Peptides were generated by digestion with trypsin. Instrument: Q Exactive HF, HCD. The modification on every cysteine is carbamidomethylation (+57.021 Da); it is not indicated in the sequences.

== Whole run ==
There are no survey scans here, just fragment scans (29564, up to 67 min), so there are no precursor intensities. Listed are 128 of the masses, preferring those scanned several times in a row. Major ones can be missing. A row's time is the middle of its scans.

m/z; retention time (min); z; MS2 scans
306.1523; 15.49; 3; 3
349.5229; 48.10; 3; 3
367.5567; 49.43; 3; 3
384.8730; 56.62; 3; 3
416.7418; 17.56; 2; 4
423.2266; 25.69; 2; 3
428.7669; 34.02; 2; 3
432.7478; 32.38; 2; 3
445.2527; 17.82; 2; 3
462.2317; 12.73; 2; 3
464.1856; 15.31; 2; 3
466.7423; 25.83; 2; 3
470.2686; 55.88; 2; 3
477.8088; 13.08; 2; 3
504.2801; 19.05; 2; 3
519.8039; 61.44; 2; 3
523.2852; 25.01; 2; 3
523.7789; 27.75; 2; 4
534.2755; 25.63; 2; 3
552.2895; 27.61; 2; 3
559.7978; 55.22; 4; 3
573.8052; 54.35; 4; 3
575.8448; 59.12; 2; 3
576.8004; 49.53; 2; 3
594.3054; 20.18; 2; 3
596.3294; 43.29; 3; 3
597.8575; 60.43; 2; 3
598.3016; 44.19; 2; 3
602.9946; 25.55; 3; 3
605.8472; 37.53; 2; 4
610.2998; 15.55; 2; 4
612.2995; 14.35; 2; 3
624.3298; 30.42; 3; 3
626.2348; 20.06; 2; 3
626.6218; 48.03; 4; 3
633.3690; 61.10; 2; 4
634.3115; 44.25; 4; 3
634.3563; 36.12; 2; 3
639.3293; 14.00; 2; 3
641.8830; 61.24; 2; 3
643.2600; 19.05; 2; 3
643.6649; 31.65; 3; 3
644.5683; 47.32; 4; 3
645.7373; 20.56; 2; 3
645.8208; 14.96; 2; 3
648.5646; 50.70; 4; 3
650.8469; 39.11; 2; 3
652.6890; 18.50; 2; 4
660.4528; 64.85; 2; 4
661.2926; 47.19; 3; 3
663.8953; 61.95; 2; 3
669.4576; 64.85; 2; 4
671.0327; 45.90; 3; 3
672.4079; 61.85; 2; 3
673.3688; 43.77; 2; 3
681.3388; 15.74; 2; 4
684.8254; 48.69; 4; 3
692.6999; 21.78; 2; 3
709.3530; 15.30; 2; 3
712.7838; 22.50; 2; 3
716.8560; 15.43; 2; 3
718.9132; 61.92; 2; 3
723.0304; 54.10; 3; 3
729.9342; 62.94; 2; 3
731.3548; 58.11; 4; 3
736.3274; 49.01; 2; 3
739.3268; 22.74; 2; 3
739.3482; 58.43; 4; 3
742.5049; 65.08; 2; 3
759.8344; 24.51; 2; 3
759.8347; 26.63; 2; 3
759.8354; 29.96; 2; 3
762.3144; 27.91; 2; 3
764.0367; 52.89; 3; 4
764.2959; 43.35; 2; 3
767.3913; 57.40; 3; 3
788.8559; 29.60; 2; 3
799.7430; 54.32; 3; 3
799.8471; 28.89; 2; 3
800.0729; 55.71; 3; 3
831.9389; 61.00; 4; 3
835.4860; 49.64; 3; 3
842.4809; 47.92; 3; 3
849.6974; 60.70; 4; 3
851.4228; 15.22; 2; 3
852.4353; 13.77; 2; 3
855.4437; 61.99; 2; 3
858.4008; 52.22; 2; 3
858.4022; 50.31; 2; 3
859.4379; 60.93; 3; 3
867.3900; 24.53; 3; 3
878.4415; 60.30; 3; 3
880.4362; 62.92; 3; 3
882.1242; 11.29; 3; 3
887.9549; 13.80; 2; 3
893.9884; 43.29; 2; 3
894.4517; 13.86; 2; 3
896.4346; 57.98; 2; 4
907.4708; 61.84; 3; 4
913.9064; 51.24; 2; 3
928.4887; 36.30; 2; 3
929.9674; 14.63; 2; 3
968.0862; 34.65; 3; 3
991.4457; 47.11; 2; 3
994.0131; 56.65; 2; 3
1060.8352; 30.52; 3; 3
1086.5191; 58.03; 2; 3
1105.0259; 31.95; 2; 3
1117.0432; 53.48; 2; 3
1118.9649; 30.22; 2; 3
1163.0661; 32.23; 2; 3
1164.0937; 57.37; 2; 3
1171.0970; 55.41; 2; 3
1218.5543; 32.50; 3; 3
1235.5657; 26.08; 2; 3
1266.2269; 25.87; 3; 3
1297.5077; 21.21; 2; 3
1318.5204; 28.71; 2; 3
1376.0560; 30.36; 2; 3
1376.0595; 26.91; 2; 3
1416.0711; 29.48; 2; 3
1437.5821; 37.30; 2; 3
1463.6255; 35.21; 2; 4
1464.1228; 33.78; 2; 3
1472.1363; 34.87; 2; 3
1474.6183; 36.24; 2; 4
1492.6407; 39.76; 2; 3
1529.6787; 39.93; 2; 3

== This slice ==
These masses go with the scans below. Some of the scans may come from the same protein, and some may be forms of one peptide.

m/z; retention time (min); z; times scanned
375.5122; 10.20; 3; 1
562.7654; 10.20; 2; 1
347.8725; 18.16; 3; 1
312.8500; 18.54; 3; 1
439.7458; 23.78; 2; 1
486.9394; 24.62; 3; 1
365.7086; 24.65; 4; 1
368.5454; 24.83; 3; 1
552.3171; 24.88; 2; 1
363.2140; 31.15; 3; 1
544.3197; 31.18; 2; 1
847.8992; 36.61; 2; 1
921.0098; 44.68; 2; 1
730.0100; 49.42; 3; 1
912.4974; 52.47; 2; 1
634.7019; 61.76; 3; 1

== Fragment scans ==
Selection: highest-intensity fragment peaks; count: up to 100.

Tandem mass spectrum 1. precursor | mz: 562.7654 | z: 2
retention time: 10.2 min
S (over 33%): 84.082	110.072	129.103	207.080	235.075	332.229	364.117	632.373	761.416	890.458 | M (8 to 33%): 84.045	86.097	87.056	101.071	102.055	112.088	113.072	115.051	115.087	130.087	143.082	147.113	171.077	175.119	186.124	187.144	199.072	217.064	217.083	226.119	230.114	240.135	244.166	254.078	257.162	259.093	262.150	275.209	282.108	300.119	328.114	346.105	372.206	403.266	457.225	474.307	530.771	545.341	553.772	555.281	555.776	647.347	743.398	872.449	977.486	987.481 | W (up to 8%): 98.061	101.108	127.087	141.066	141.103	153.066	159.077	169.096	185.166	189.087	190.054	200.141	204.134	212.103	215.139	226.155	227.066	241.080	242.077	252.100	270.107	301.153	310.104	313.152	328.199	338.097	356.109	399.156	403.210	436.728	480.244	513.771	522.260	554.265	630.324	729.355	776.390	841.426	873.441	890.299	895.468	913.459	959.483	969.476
Peak labels:
y1 +K: 147.113
y2 +K: 275.209
y3 +G: 332.229
y4 +A: 403.266
y5 +A: 474.307
y6 +A: 545.341
y7 +S: 632.373
y8 +E: 761.416
y9 +E: 890.458
y10 +S: 977.486
b2 +M[Oxidation]S: 235.075
b3 +E: 364.117
y1-H2O: 129.103
y1-NH3: 130.087
y8-H2O: 743.398
y8-H2O(2+): 372.206
y9-H2O: 872.449
y9-H2O(2+): 436.728
y10-H2O: 959.483
y10-H2O(2+): 480.244
b2-CH4SO: 171.077
b2-H2O: 217.064
b3-CH4SO: 300.119
b3-H2O: 346.105
a2: 207.080
precursor-CH4SO(2+): 530.771
int(AA-CO): 115.087
int(SA-H2O): 141.066
int(AA): 143.082
int(SA): 159.077
int(GK): 186.124
int(SE-CO): 189.087
int(SE-H2O): 199.072
int(SAA-H2O): 212.103
int(SE): 217.083
int(SAA): 230.114
int(EE-H2O): 241.080
int(AGK): 257.162
int(EE): 259.093
int(SAAA): 301.153
int(AAGK): 328.199
imm. E-H2O: 84.045
imm. K-NH3: 84.082
imm. K: 101.108
imm. E: 102.055
Peptide call: M[Oxidation]SEESAAAGKK, 0.99

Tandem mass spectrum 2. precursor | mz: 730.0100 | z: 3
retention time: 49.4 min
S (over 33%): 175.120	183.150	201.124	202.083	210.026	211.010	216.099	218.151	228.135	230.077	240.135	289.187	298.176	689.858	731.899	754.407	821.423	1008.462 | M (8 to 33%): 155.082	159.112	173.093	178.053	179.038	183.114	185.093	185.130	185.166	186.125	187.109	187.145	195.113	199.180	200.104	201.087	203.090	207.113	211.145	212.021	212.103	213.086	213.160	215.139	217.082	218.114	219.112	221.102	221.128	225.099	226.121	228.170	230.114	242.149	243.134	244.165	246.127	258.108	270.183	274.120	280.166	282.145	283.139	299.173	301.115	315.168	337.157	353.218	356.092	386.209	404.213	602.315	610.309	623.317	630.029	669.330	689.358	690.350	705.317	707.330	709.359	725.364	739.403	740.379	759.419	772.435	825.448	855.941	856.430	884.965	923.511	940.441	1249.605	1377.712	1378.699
Peak labels:
y2 +AK: 218.151
y3 +A: 289.187
y4 +D: 404.213
y9: 1008.462
y11 +LQ: 1249.605
y12 +K: 1377.712
y12(2+): 689.358
y15(2+) +AYV: 855.941
b2 +ND: 230.077
y2-NH3: 201.124
y4-H2O: 386.209
a2: 202.083
y12(2+) iso1: 689.858
Peptide call: NDM[Oxidation]TAYVKLQEQEFADAAK, 0.90

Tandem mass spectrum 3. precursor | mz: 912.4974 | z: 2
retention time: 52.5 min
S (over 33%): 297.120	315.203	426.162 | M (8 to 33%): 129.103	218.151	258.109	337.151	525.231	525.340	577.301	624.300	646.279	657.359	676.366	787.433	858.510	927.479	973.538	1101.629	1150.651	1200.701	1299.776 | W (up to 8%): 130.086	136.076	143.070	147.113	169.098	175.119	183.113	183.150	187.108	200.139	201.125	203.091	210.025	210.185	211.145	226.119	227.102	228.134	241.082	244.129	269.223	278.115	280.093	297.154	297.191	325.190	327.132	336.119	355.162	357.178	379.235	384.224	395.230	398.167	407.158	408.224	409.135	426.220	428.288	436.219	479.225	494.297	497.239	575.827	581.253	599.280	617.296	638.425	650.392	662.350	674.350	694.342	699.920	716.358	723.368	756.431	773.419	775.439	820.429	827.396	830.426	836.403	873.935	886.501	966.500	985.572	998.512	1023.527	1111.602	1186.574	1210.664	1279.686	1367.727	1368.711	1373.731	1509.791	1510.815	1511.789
Peak labels:
y1 +K: 147.113
y2 +A: 218.151
y3 +P: 315.203
y4 +L: 428.288
y5 +P: 525.340
y6 +I: 638.425
y8 +GY: 858.510
y9 +D: 973.538
y10 +K: 1101.629
y11 +V: 1200.701
y12 +V: 1299.776
y12(2+): 650.392
y13(2+) +V: 699.920
b3 +[Gln->pyro-Glu]-QGQ: 297.120
b4 +E: 426.162
b5 +V: 525.231
b6 +V: 624.300
b7 +V: 723.368
b9 +KD: 966.500
b11 +GY: 1186.574
b14 +IPL: 1509.791
y1-H2O: 129.103
y1-NH3: 130.086
y2-H2O: 200.139
y2-NH3: 201.125
y3-H2O: 297.191
b3-NH3: 280.093
b4-NH3: 409.135
a4: 398.167
a5: 497.239
int(PA): 169.098
int(IP-CO): 183.150
int(IP): 211.145
int(KD): 244.129
int(QE): 258.109
int(DGY): 336.119
int(QEV): 357.178
int(PLPA): 379.235
imm. Y: 136.076
Peptide call: [Gln->pyro-Glu]-QGQEVVVKDGYIPLPAK, 0.99

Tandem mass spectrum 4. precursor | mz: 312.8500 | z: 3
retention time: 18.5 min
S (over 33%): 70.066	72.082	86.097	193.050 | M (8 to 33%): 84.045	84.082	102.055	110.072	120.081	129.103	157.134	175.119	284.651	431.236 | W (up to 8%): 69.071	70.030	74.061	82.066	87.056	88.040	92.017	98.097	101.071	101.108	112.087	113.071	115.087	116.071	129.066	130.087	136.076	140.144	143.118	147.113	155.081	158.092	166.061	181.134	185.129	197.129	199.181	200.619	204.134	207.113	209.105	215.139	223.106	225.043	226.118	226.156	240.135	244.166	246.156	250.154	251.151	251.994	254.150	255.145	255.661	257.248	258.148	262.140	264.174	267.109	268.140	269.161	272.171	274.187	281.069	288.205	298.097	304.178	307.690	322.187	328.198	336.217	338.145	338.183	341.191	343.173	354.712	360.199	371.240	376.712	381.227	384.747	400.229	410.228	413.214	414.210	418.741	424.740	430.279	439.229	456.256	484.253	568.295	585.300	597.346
Peak labels:
y1 +R: 175.119
y3 +GQ: 360.199
y4 +A: 431.236
y5 +H: 568.295
y5(2+): 284.651
y6(2+) +L: 341.191
y7(2+) +A: 376.712
b2 +AL: 185.129
y1-NH3: 158.092
y3-NH3: 343.173
y4-NH3: 414.210
y8-NH3(2+): 424.740
a2: 157.134
int(ALH): 322.187
imm. Q-NH3: 84.045
imm. L/I: 86.097
imm. Q: 101.071
imm. H: 110.072
imm. R-NH3: 112.087
Peptide call: ALALHAGQR, 0.99

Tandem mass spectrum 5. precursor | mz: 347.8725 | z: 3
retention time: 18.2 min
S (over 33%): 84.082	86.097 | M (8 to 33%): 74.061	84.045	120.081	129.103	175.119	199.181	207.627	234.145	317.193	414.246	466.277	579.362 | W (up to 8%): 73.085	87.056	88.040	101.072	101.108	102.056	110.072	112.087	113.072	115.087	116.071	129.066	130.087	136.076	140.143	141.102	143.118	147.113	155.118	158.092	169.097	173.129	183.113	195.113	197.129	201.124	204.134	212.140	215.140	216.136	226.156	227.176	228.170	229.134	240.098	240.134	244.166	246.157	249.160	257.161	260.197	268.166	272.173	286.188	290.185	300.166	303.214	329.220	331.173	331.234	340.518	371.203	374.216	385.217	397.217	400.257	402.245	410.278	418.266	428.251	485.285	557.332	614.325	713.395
Peak labels:
y1 +R: 175.119
y2 +A: 246.157
y3 +A: 317.193
y4 +P: 414.246
y4(2+): 207.627
y5 +A: 485.285
y6 +E: 614.325
y7 +V: 713.395
b2 +TV: 201.124
b3 +K: 329.220
b5 +VE: 557.332
y1-NH3: 158.092
y3-NH3: 300.166
y4-NH3: 397.217
b2-H2O: 183.113
b4-H2O: 410.278
a1: 74.061
a2: 173.129
int(APA): 240.134
int(KVEA): 428.251
imm. E-H2O: 84.045
imm. K-NH3: 84.082
imm. K: 101.108
imm. E: 102.056
imm. R-NH3: 112.087
Peptide call: TVKVEAPAAR, 0.99

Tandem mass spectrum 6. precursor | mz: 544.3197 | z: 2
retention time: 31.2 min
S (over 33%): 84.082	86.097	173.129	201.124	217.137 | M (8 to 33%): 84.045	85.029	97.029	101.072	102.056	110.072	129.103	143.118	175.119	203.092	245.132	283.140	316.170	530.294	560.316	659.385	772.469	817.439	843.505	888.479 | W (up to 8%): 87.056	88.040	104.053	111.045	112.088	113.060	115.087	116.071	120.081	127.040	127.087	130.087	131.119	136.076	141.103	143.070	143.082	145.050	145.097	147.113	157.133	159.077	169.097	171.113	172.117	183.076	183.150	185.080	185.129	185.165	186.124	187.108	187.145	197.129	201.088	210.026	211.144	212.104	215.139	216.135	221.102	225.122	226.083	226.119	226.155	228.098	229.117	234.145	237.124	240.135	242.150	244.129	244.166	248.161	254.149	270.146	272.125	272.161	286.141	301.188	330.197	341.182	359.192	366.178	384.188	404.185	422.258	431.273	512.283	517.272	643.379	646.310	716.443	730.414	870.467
Peak labels:
y1 +R: 175.119
y4 +GAK: 431.273
y5 +E: 560.316
y6 +V: 659.385
y6(2+): 330.197
y7 +L: 772.469
y8 +A: 843.505
y8(2+): 422.258
b2 +MI: 245.132
b3 +A: 316.170
a2: 217.137
int(VEG): 286.141
imm. E-H2O: 84.045
imm. K-NH3: 84.082
imm. L/I: 86.097
imm. E: 102.056
imm. M: 104.053
imm. R-NH3: 112.088
Peptide call: MIALVEGAKR, 0.99

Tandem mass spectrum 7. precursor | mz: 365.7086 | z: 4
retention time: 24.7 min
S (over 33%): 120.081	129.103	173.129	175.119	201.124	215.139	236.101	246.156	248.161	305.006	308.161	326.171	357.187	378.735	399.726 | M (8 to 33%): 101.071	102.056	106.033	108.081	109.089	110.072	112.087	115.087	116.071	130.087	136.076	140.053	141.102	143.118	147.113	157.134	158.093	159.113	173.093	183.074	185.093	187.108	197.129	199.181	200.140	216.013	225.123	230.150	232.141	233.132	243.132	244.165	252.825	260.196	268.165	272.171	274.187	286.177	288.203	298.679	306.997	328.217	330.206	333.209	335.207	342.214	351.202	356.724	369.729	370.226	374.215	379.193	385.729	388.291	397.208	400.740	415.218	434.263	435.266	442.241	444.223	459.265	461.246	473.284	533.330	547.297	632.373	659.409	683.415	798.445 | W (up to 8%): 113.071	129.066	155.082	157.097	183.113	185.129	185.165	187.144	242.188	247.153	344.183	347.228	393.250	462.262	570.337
Peak labels:
y1 +R: 175.119
y2 +A: 246.156
y3 +Q: 374.215
y4 +S: 461.246
y12(4+): 351.202
b4: 442.241
b5 +K: 570.337
b6 +L: 683.415
b6(2+): 342.214
b7 +D: 798.445
b7(2+): 399.726
y1-NH3: 158.093
y3-NH3: 357.187
y4-NH3: 444.223
b6-H2O(2+): 333.209
imm. Q: 101.071
imm. R-NH3: 112.087
Peptide call: GRIDKLDVTSQAR picked at isotope +1, 0.99

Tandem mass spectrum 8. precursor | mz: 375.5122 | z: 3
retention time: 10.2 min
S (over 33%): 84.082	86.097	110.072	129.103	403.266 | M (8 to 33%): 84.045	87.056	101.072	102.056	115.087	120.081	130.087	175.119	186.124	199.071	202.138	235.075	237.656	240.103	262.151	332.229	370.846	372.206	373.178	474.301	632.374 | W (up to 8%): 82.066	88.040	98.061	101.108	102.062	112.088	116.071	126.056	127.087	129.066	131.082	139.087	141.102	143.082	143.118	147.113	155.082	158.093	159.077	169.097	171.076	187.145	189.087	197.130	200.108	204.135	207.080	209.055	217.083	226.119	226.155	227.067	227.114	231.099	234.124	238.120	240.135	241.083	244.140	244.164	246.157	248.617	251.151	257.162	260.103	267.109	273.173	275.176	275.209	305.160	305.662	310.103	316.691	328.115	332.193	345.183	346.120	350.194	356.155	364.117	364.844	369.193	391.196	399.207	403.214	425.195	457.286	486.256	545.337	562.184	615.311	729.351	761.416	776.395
Same neutral mass as scan 1, at another charge and at about the same time. Shared peaks include scan 1's y1, y2, y3, y4, y5, y6, y7 and y8.
Peak labels:
y1 +K: 147.113
y2 +K: 275.209
y3 +G: 332.229
y4 +A: 403.266
y4(2+): 202.138
y5 +A: 474.301
y5(2+): 237.656
y6 +A: 545.337
y6(2+): 273.173
y7 +S: 632.374
y7(2+): 316.691
y8 +E: 761.416
b2 +M[Oxidation]S: 235.075
b3 +E: 364.117
y1-H2O: 129.103
y1-NH3: 130.087
y8-H2O(2+): 372.206
b2-CH4SO: 171.076
b5-H2O: 562.184
a2: 207.080
imm. E-H2O: 84.045
imm. K-NH3: 84.082
imm. K: 101.108
imm. E: 102.056
Peptide call: M[Oxidation]SEESAAAGKK, 0.99

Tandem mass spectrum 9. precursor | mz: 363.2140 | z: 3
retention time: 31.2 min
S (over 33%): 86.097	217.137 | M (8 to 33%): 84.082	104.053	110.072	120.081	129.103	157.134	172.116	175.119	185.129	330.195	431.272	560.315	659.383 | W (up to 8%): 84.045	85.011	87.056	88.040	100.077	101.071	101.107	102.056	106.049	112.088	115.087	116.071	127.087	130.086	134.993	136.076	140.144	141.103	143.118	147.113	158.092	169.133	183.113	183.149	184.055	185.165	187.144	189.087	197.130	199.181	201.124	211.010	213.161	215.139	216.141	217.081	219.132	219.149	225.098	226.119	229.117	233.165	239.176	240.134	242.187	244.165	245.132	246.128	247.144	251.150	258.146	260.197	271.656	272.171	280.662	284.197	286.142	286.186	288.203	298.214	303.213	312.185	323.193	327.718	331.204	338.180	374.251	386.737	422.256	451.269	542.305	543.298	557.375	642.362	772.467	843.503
The same neutral mass as scan 6, at another charge and at about the same time. The peaks in common include scan 6's y1, y4, y5, y6, y6(2+), y7, y8 and y8(2+).
Peak labels:
y1 +R: 175.119
y2 +K: 303.213
y3 +A: 374.251
y4 +G: 431.272
y4(2+): 216.141
y5 +E: 560.315
y5(2+): 280.662
y6 +V: 659.383
y6(2+): 330.195
y7 +L: 772.467
y7(2+): 386.737
y8 +A: 843.503
y8(2+): 422.256
b2 +MI: 245.132
y1-NH3: 158.092
y2-NH3: 286.186
y5-H2O: 542.305
y5-H2O(2+): 271.656
y6-NH3: 642.362
a2: 217.137
int(IA-CO): 157.134
int(IA): 185.129
int(LV-CO): 185.165
int(VE-CO): 201.124
int(LV): 213.161
int(VE): 229.117
int(ALV): 284.197
int(VEG): 286.142
int(IAL): 298.214
imm. E-H2O: 84.045
imm. K-NH3: 84.082
imm. L/I: 86.097
imm. K: 101.107
imm. E: 102.056
imm. M: 104.053
imm. R-NH3: 112.088
Peptide call: MIALVEGAKR, 0.99

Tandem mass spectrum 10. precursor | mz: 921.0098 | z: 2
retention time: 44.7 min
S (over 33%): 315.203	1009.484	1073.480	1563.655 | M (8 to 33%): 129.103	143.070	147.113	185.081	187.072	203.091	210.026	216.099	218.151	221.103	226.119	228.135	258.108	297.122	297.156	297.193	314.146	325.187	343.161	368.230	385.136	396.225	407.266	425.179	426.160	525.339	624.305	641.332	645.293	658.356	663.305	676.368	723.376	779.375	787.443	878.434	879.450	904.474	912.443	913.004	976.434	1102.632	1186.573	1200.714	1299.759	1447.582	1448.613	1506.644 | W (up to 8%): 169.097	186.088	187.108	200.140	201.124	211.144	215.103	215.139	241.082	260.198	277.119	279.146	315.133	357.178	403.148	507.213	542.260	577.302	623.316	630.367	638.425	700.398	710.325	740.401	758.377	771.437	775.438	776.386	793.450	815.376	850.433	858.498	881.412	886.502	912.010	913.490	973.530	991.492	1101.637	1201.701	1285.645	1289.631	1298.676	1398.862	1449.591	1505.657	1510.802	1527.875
Compared with scan 3, the neutral mass is about 17.02 Da heavier. Recurring here: that scan's y3, y5, y6, y8, y9, y10, y11 and y12. Shifted by that mass: that scan's b3 to 314.146, b5 to 542.260, b6 to 641.332, b7 to 740.401.
Peak labels:
y1 +K: 147.113
y2 +A: 218.151
y3 +P: 315.203
y5 +PL: 525.339
y6 +I: 638.425
y8 +GY: 858.498
y9 +D: 973.530
y10 +K: 1101.637
y11 +V: 1200.714
y12 +V: 1299.759
y13 +V: 1398.862
y14 +E: 1527.875
b2 +QG: 186.088
b3 +Q: 314.146
b5 +EV: 542.260
b6 +V: 641.332
b7 +V: 740.401
y1-H2O: 129.103
y2-H2O: 200.140
y2-NH3: 201.124
y3-H2O: 297.193
b3-NH3: 297.122
b4-H2O: 425.179
b4-NH3: 426.160
b6-H2O: 623.316
b6-NH3: 624.305
b7-NH3: 723.376
b11-NH3: 1186.573
b12-H2O: 1298.676
precursor-H2O(2+): 912.010
int(GQE): 315.133
int(QEV): 357.178
y10 iso1: 1102.632
Peptide call: QGQEVVVKDGYIPLPAK, 0.99

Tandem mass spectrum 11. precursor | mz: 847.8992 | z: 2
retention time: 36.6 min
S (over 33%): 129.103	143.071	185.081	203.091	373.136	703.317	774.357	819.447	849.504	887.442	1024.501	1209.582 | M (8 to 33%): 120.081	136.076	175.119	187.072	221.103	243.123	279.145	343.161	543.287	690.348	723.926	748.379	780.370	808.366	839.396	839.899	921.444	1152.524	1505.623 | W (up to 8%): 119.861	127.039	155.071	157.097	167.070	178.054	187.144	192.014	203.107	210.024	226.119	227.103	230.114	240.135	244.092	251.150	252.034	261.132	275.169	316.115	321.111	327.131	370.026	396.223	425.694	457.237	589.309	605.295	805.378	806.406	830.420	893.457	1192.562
Peak labels:
y1 +R: 175.119
y5: 543.287
y6 +C: 703.317
y7 +A: 774.357
y8 +L: 887.442
y9 +H: 1024.501
y11 +GQ: 1209.582
y11(2+): 605.295
y13(2+) +GL: 690.348
b2 +DA: 187.072
b3 +E: 316.115
b4 +G: 373.136
b8: 808.366
b9 +L: 921.444
y11-NH3: 1192.562
a8: 780.370
int(GV-CO): 129.103
int(GV): 157.097
int(HL): 251.150
Peptide call: DAEGLGQHLACPGVDR, 0.99

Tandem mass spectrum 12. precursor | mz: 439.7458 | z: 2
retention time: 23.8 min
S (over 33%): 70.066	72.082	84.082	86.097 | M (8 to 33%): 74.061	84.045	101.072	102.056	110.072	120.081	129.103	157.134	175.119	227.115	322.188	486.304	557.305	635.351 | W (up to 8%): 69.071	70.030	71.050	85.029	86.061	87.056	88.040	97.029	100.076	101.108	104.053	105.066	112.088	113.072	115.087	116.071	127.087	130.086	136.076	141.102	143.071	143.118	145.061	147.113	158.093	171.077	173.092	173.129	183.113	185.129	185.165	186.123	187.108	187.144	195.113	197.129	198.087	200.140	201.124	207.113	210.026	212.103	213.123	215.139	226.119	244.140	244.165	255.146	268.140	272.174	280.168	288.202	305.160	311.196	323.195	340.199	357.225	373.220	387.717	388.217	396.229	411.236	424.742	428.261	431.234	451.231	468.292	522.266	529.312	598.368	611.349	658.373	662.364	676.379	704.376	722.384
Peak labels:
y1 +R: 175.119
y2 +F: 322.188
y3 +E: 451.231
y4 +A: 522.266
y5 +L: 635.351
y6(2+) +R: 396.229
b2 +SR: 244.140
b3 +L: 357.225
b4 +A: 428.261
b5 +E: 557.305
b6 +F: 704.376
y1-NH3: 158.093
y2-NH3: 305.160
y6-NH3(2+): 387.717
b2-NH3: 227.115
b3-NH3: 340.199
b4-NH3: 411.236
a5: 529.312
a6: 676.379
precursor-NH3(2+): 431.234
imm. E-H2O: 84.045
imm. L/I: 86.097
imm. E: 102.056
imm. R-NH3: 112.088
imm. F: 120.081
Peptide call: SRLAEFR, 0.99

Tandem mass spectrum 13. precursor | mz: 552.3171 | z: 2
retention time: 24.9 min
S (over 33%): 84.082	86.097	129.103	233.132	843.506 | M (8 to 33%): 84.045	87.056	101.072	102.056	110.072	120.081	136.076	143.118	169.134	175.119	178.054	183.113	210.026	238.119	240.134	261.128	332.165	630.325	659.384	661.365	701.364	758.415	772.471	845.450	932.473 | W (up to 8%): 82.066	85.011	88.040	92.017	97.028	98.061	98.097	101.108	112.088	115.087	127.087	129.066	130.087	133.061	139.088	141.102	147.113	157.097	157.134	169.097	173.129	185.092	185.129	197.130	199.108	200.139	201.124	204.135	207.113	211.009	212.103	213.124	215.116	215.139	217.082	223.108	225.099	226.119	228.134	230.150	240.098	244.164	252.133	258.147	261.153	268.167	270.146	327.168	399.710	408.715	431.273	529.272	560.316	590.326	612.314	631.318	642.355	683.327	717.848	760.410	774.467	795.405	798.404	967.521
Against scan 6, this peptide measures about 15.99 Da heavier. Recurring here: scan 6's y1, y4, y5, y6, y7 and y8. Shifted by that mass: scan 6's b2 to 261.128, b3 to 332.165.
Peak labels:
y1 +R: 175.119
y4 +GAK: 431.273
y5 +E: 560.316
y6 +V: 659.384
y7 +L: 772.471
y8 +A: 843.506
b2 +M[Oxidation]I: 261.128
b3 +A: 332.165
y6-NH3: 642.355
b2-CH4SO: 197.130
b3-CH4SO: 268.167
a2: 233.132
imm. E-H2O: 84.045
imm. K-NH3: 84.082
imm. L/I: 86.097
imm. K: 101.108
imm. E: 102.056
imm. R-NH3: 112.088
Peptide call: M[Oxidation]IALVEGAKR, 0.99

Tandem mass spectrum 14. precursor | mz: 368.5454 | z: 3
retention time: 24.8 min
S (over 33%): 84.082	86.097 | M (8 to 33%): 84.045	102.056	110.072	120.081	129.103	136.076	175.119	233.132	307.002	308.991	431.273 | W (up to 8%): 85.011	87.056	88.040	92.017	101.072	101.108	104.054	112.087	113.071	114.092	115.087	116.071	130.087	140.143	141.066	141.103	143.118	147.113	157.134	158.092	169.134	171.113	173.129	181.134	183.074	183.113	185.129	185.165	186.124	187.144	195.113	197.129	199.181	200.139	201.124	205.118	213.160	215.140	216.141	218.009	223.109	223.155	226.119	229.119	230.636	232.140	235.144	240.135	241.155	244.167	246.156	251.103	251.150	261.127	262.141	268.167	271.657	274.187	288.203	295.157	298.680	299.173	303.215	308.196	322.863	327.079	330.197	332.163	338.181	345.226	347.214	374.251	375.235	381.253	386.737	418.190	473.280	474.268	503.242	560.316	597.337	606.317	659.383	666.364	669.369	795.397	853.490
Same neutral mass as scan 13, in a different charge state and at about the same time. Recurring here: scan 13's b2, b3, y1, y4, y5 and y6.
Peak labels:
y1 +R: 175.119
y2 +K: 303.215
y3 +A: 374.251
y4 +G: 431.273
y4(2+): 216.141
y5 +E: 560.316
y6 +V: 659.383
y6(2+): 330.197
y7(2+) +L: 386.737
b2 +M[Oxidation]I: 261.127
b3 +A: 332.163
y1-NH3: 158.092
y5-H2O(2+): 271.657
b2-CH4SO: 197.129
b3-CH4SO: 268.167
b4-CH4SO: 381.253
a2: 233.132
precursor-CH4SO(3+): 347.214
imm. E-H2O: 84.045
imm. K-NH3: 84.082
imm. L/I: 86.097
imm. K: 101.108
imm. E: 102.056
imm. M: 104.054
imm. R-NH3: 112.087
Peptide call: M[Oxidation]IALVEGAKR, 0.99

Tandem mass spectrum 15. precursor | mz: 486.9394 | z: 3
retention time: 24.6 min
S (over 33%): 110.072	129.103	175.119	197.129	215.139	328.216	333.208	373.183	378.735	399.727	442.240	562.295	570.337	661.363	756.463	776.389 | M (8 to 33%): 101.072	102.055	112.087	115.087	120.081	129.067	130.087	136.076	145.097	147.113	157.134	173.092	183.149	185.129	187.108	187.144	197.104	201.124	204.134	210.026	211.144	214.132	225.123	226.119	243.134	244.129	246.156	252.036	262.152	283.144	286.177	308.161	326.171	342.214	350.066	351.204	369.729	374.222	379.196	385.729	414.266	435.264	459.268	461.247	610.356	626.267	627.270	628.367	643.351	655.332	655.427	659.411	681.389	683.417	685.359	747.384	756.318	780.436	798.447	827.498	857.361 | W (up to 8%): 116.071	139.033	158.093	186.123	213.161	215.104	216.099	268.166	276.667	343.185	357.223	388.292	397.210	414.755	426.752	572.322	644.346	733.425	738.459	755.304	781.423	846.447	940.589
Peak labels:
y1 +R: 175.119
y2 +A: 246.156
y4 +SQ: 461.247
y5 +T: 562.295
y6 +V: 661.363
y7 +D: 776.389
b2 +GR: 214.132
b4 +ID: 442.240
b5 +K: 570.337
b6 +L: 683.417
b6(2+): 342.214
b7 +D: 798.447
b7(2+): 399.727
y1-NH3: 158.093
y6-H2O: 643.351
b2-NH3: 197.104
b5-H2O(2+): 276.667
b6-H2O(2+): 333.208
b7-H2O: 780.436
b7-NH3: 781.423
a6: 655.427
imm. Q: 101.072
imm. R-NH3: 112.087
Peptide call: GRIDKLDVTSQAR, 0.99

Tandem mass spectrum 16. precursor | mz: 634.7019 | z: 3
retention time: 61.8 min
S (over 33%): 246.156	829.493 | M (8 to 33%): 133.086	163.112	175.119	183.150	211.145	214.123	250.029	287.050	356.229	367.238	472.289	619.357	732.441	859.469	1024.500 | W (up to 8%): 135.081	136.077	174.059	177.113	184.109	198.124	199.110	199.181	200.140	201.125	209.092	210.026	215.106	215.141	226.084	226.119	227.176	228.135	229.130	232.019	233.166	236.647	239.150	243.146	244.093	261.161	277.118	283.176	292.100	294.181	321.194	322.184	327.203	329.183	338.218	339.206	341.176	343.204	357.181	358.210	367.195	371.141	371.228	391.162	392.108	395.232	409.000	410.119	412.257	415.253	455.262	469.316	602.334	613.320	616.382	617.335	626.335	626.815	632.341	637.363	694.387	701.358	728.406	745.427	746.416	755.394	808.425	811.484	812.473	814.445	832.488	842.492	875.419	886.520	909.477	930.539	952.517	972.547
Peak labels:
y1 +R: 175.119
y4 +PTV: 472.289
y4(2+): 236.647
y5 +F: 619.357
y6 +L: 732.441
y7 +P: 829.493
y7(2+): 415.253
y8 +T: 930.539
b2 +NK: 243.146
b3 +I: 356.229
b4 +L: 469.316
b5 +F: 616.382
b6 +E: 745.427
b7 +N: 859.469
b8 +L: 972.547
y3-NH3: 358.210
y4-NH3: 455.262
y4-NH3(2+): 228.135
y5-NH3: 602.334
y7-H2O: 811.484
y7-NH3: 812.473
b2-NH3: 226.119
b3-H2O: 338.218
b3-NH3: 339.206
b6-NH3: 728.406
int(PL-CO): 183.150
int(IL-CO): 199.181
int(TV): 201.125
int(PL): 211.145
int(LT): 215.141
int(EN-H2O): 226.084
int(IL): 227.176
int(LF-CO): 233.166
int(EN): 244.093
int(LF): 261.161
int(FE): 277.118
int(NLT): 329.183
int(FEN): 391.162
Peptide call: NKILFENLTPLFPTVR, 0.99

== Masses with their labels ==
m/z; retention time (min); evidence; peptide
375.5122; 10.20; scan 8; M[Oxidation]SEESAAAGKK
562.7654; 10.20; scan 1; M[Oxidation]SEESAAAGKK
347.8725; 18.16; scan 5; TVKVEAPAAR
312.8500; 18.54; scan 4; ALALHAGQR
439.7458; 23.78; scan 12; SRLAEFR
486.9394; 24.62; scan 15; GRIDKLDVTSQAR
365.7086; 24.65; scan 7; GRIDKLDVTSQAR picked at isotope +1
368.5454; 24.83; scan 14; M[Oxidation]IALVEGAKR
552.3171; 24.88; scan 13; M[Oxidation]IALVEGAKR
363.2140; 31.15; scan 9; MIALVEGAKR
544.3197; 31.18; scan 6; MIALVEGAKR
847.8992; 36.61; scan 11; DAEGLGQHLACPGVDR
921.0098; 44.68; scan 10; QGQEVVVKDGYIPLPAK
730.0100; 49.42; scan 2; NDM[Oxidation]TAYVKLQEQEFADAAK
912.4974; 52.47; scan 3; [Gln->pyro-Glu]-QGQEVVVKDGYIPLPAK
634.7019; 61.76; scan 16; NKILFENLTPLFPTVR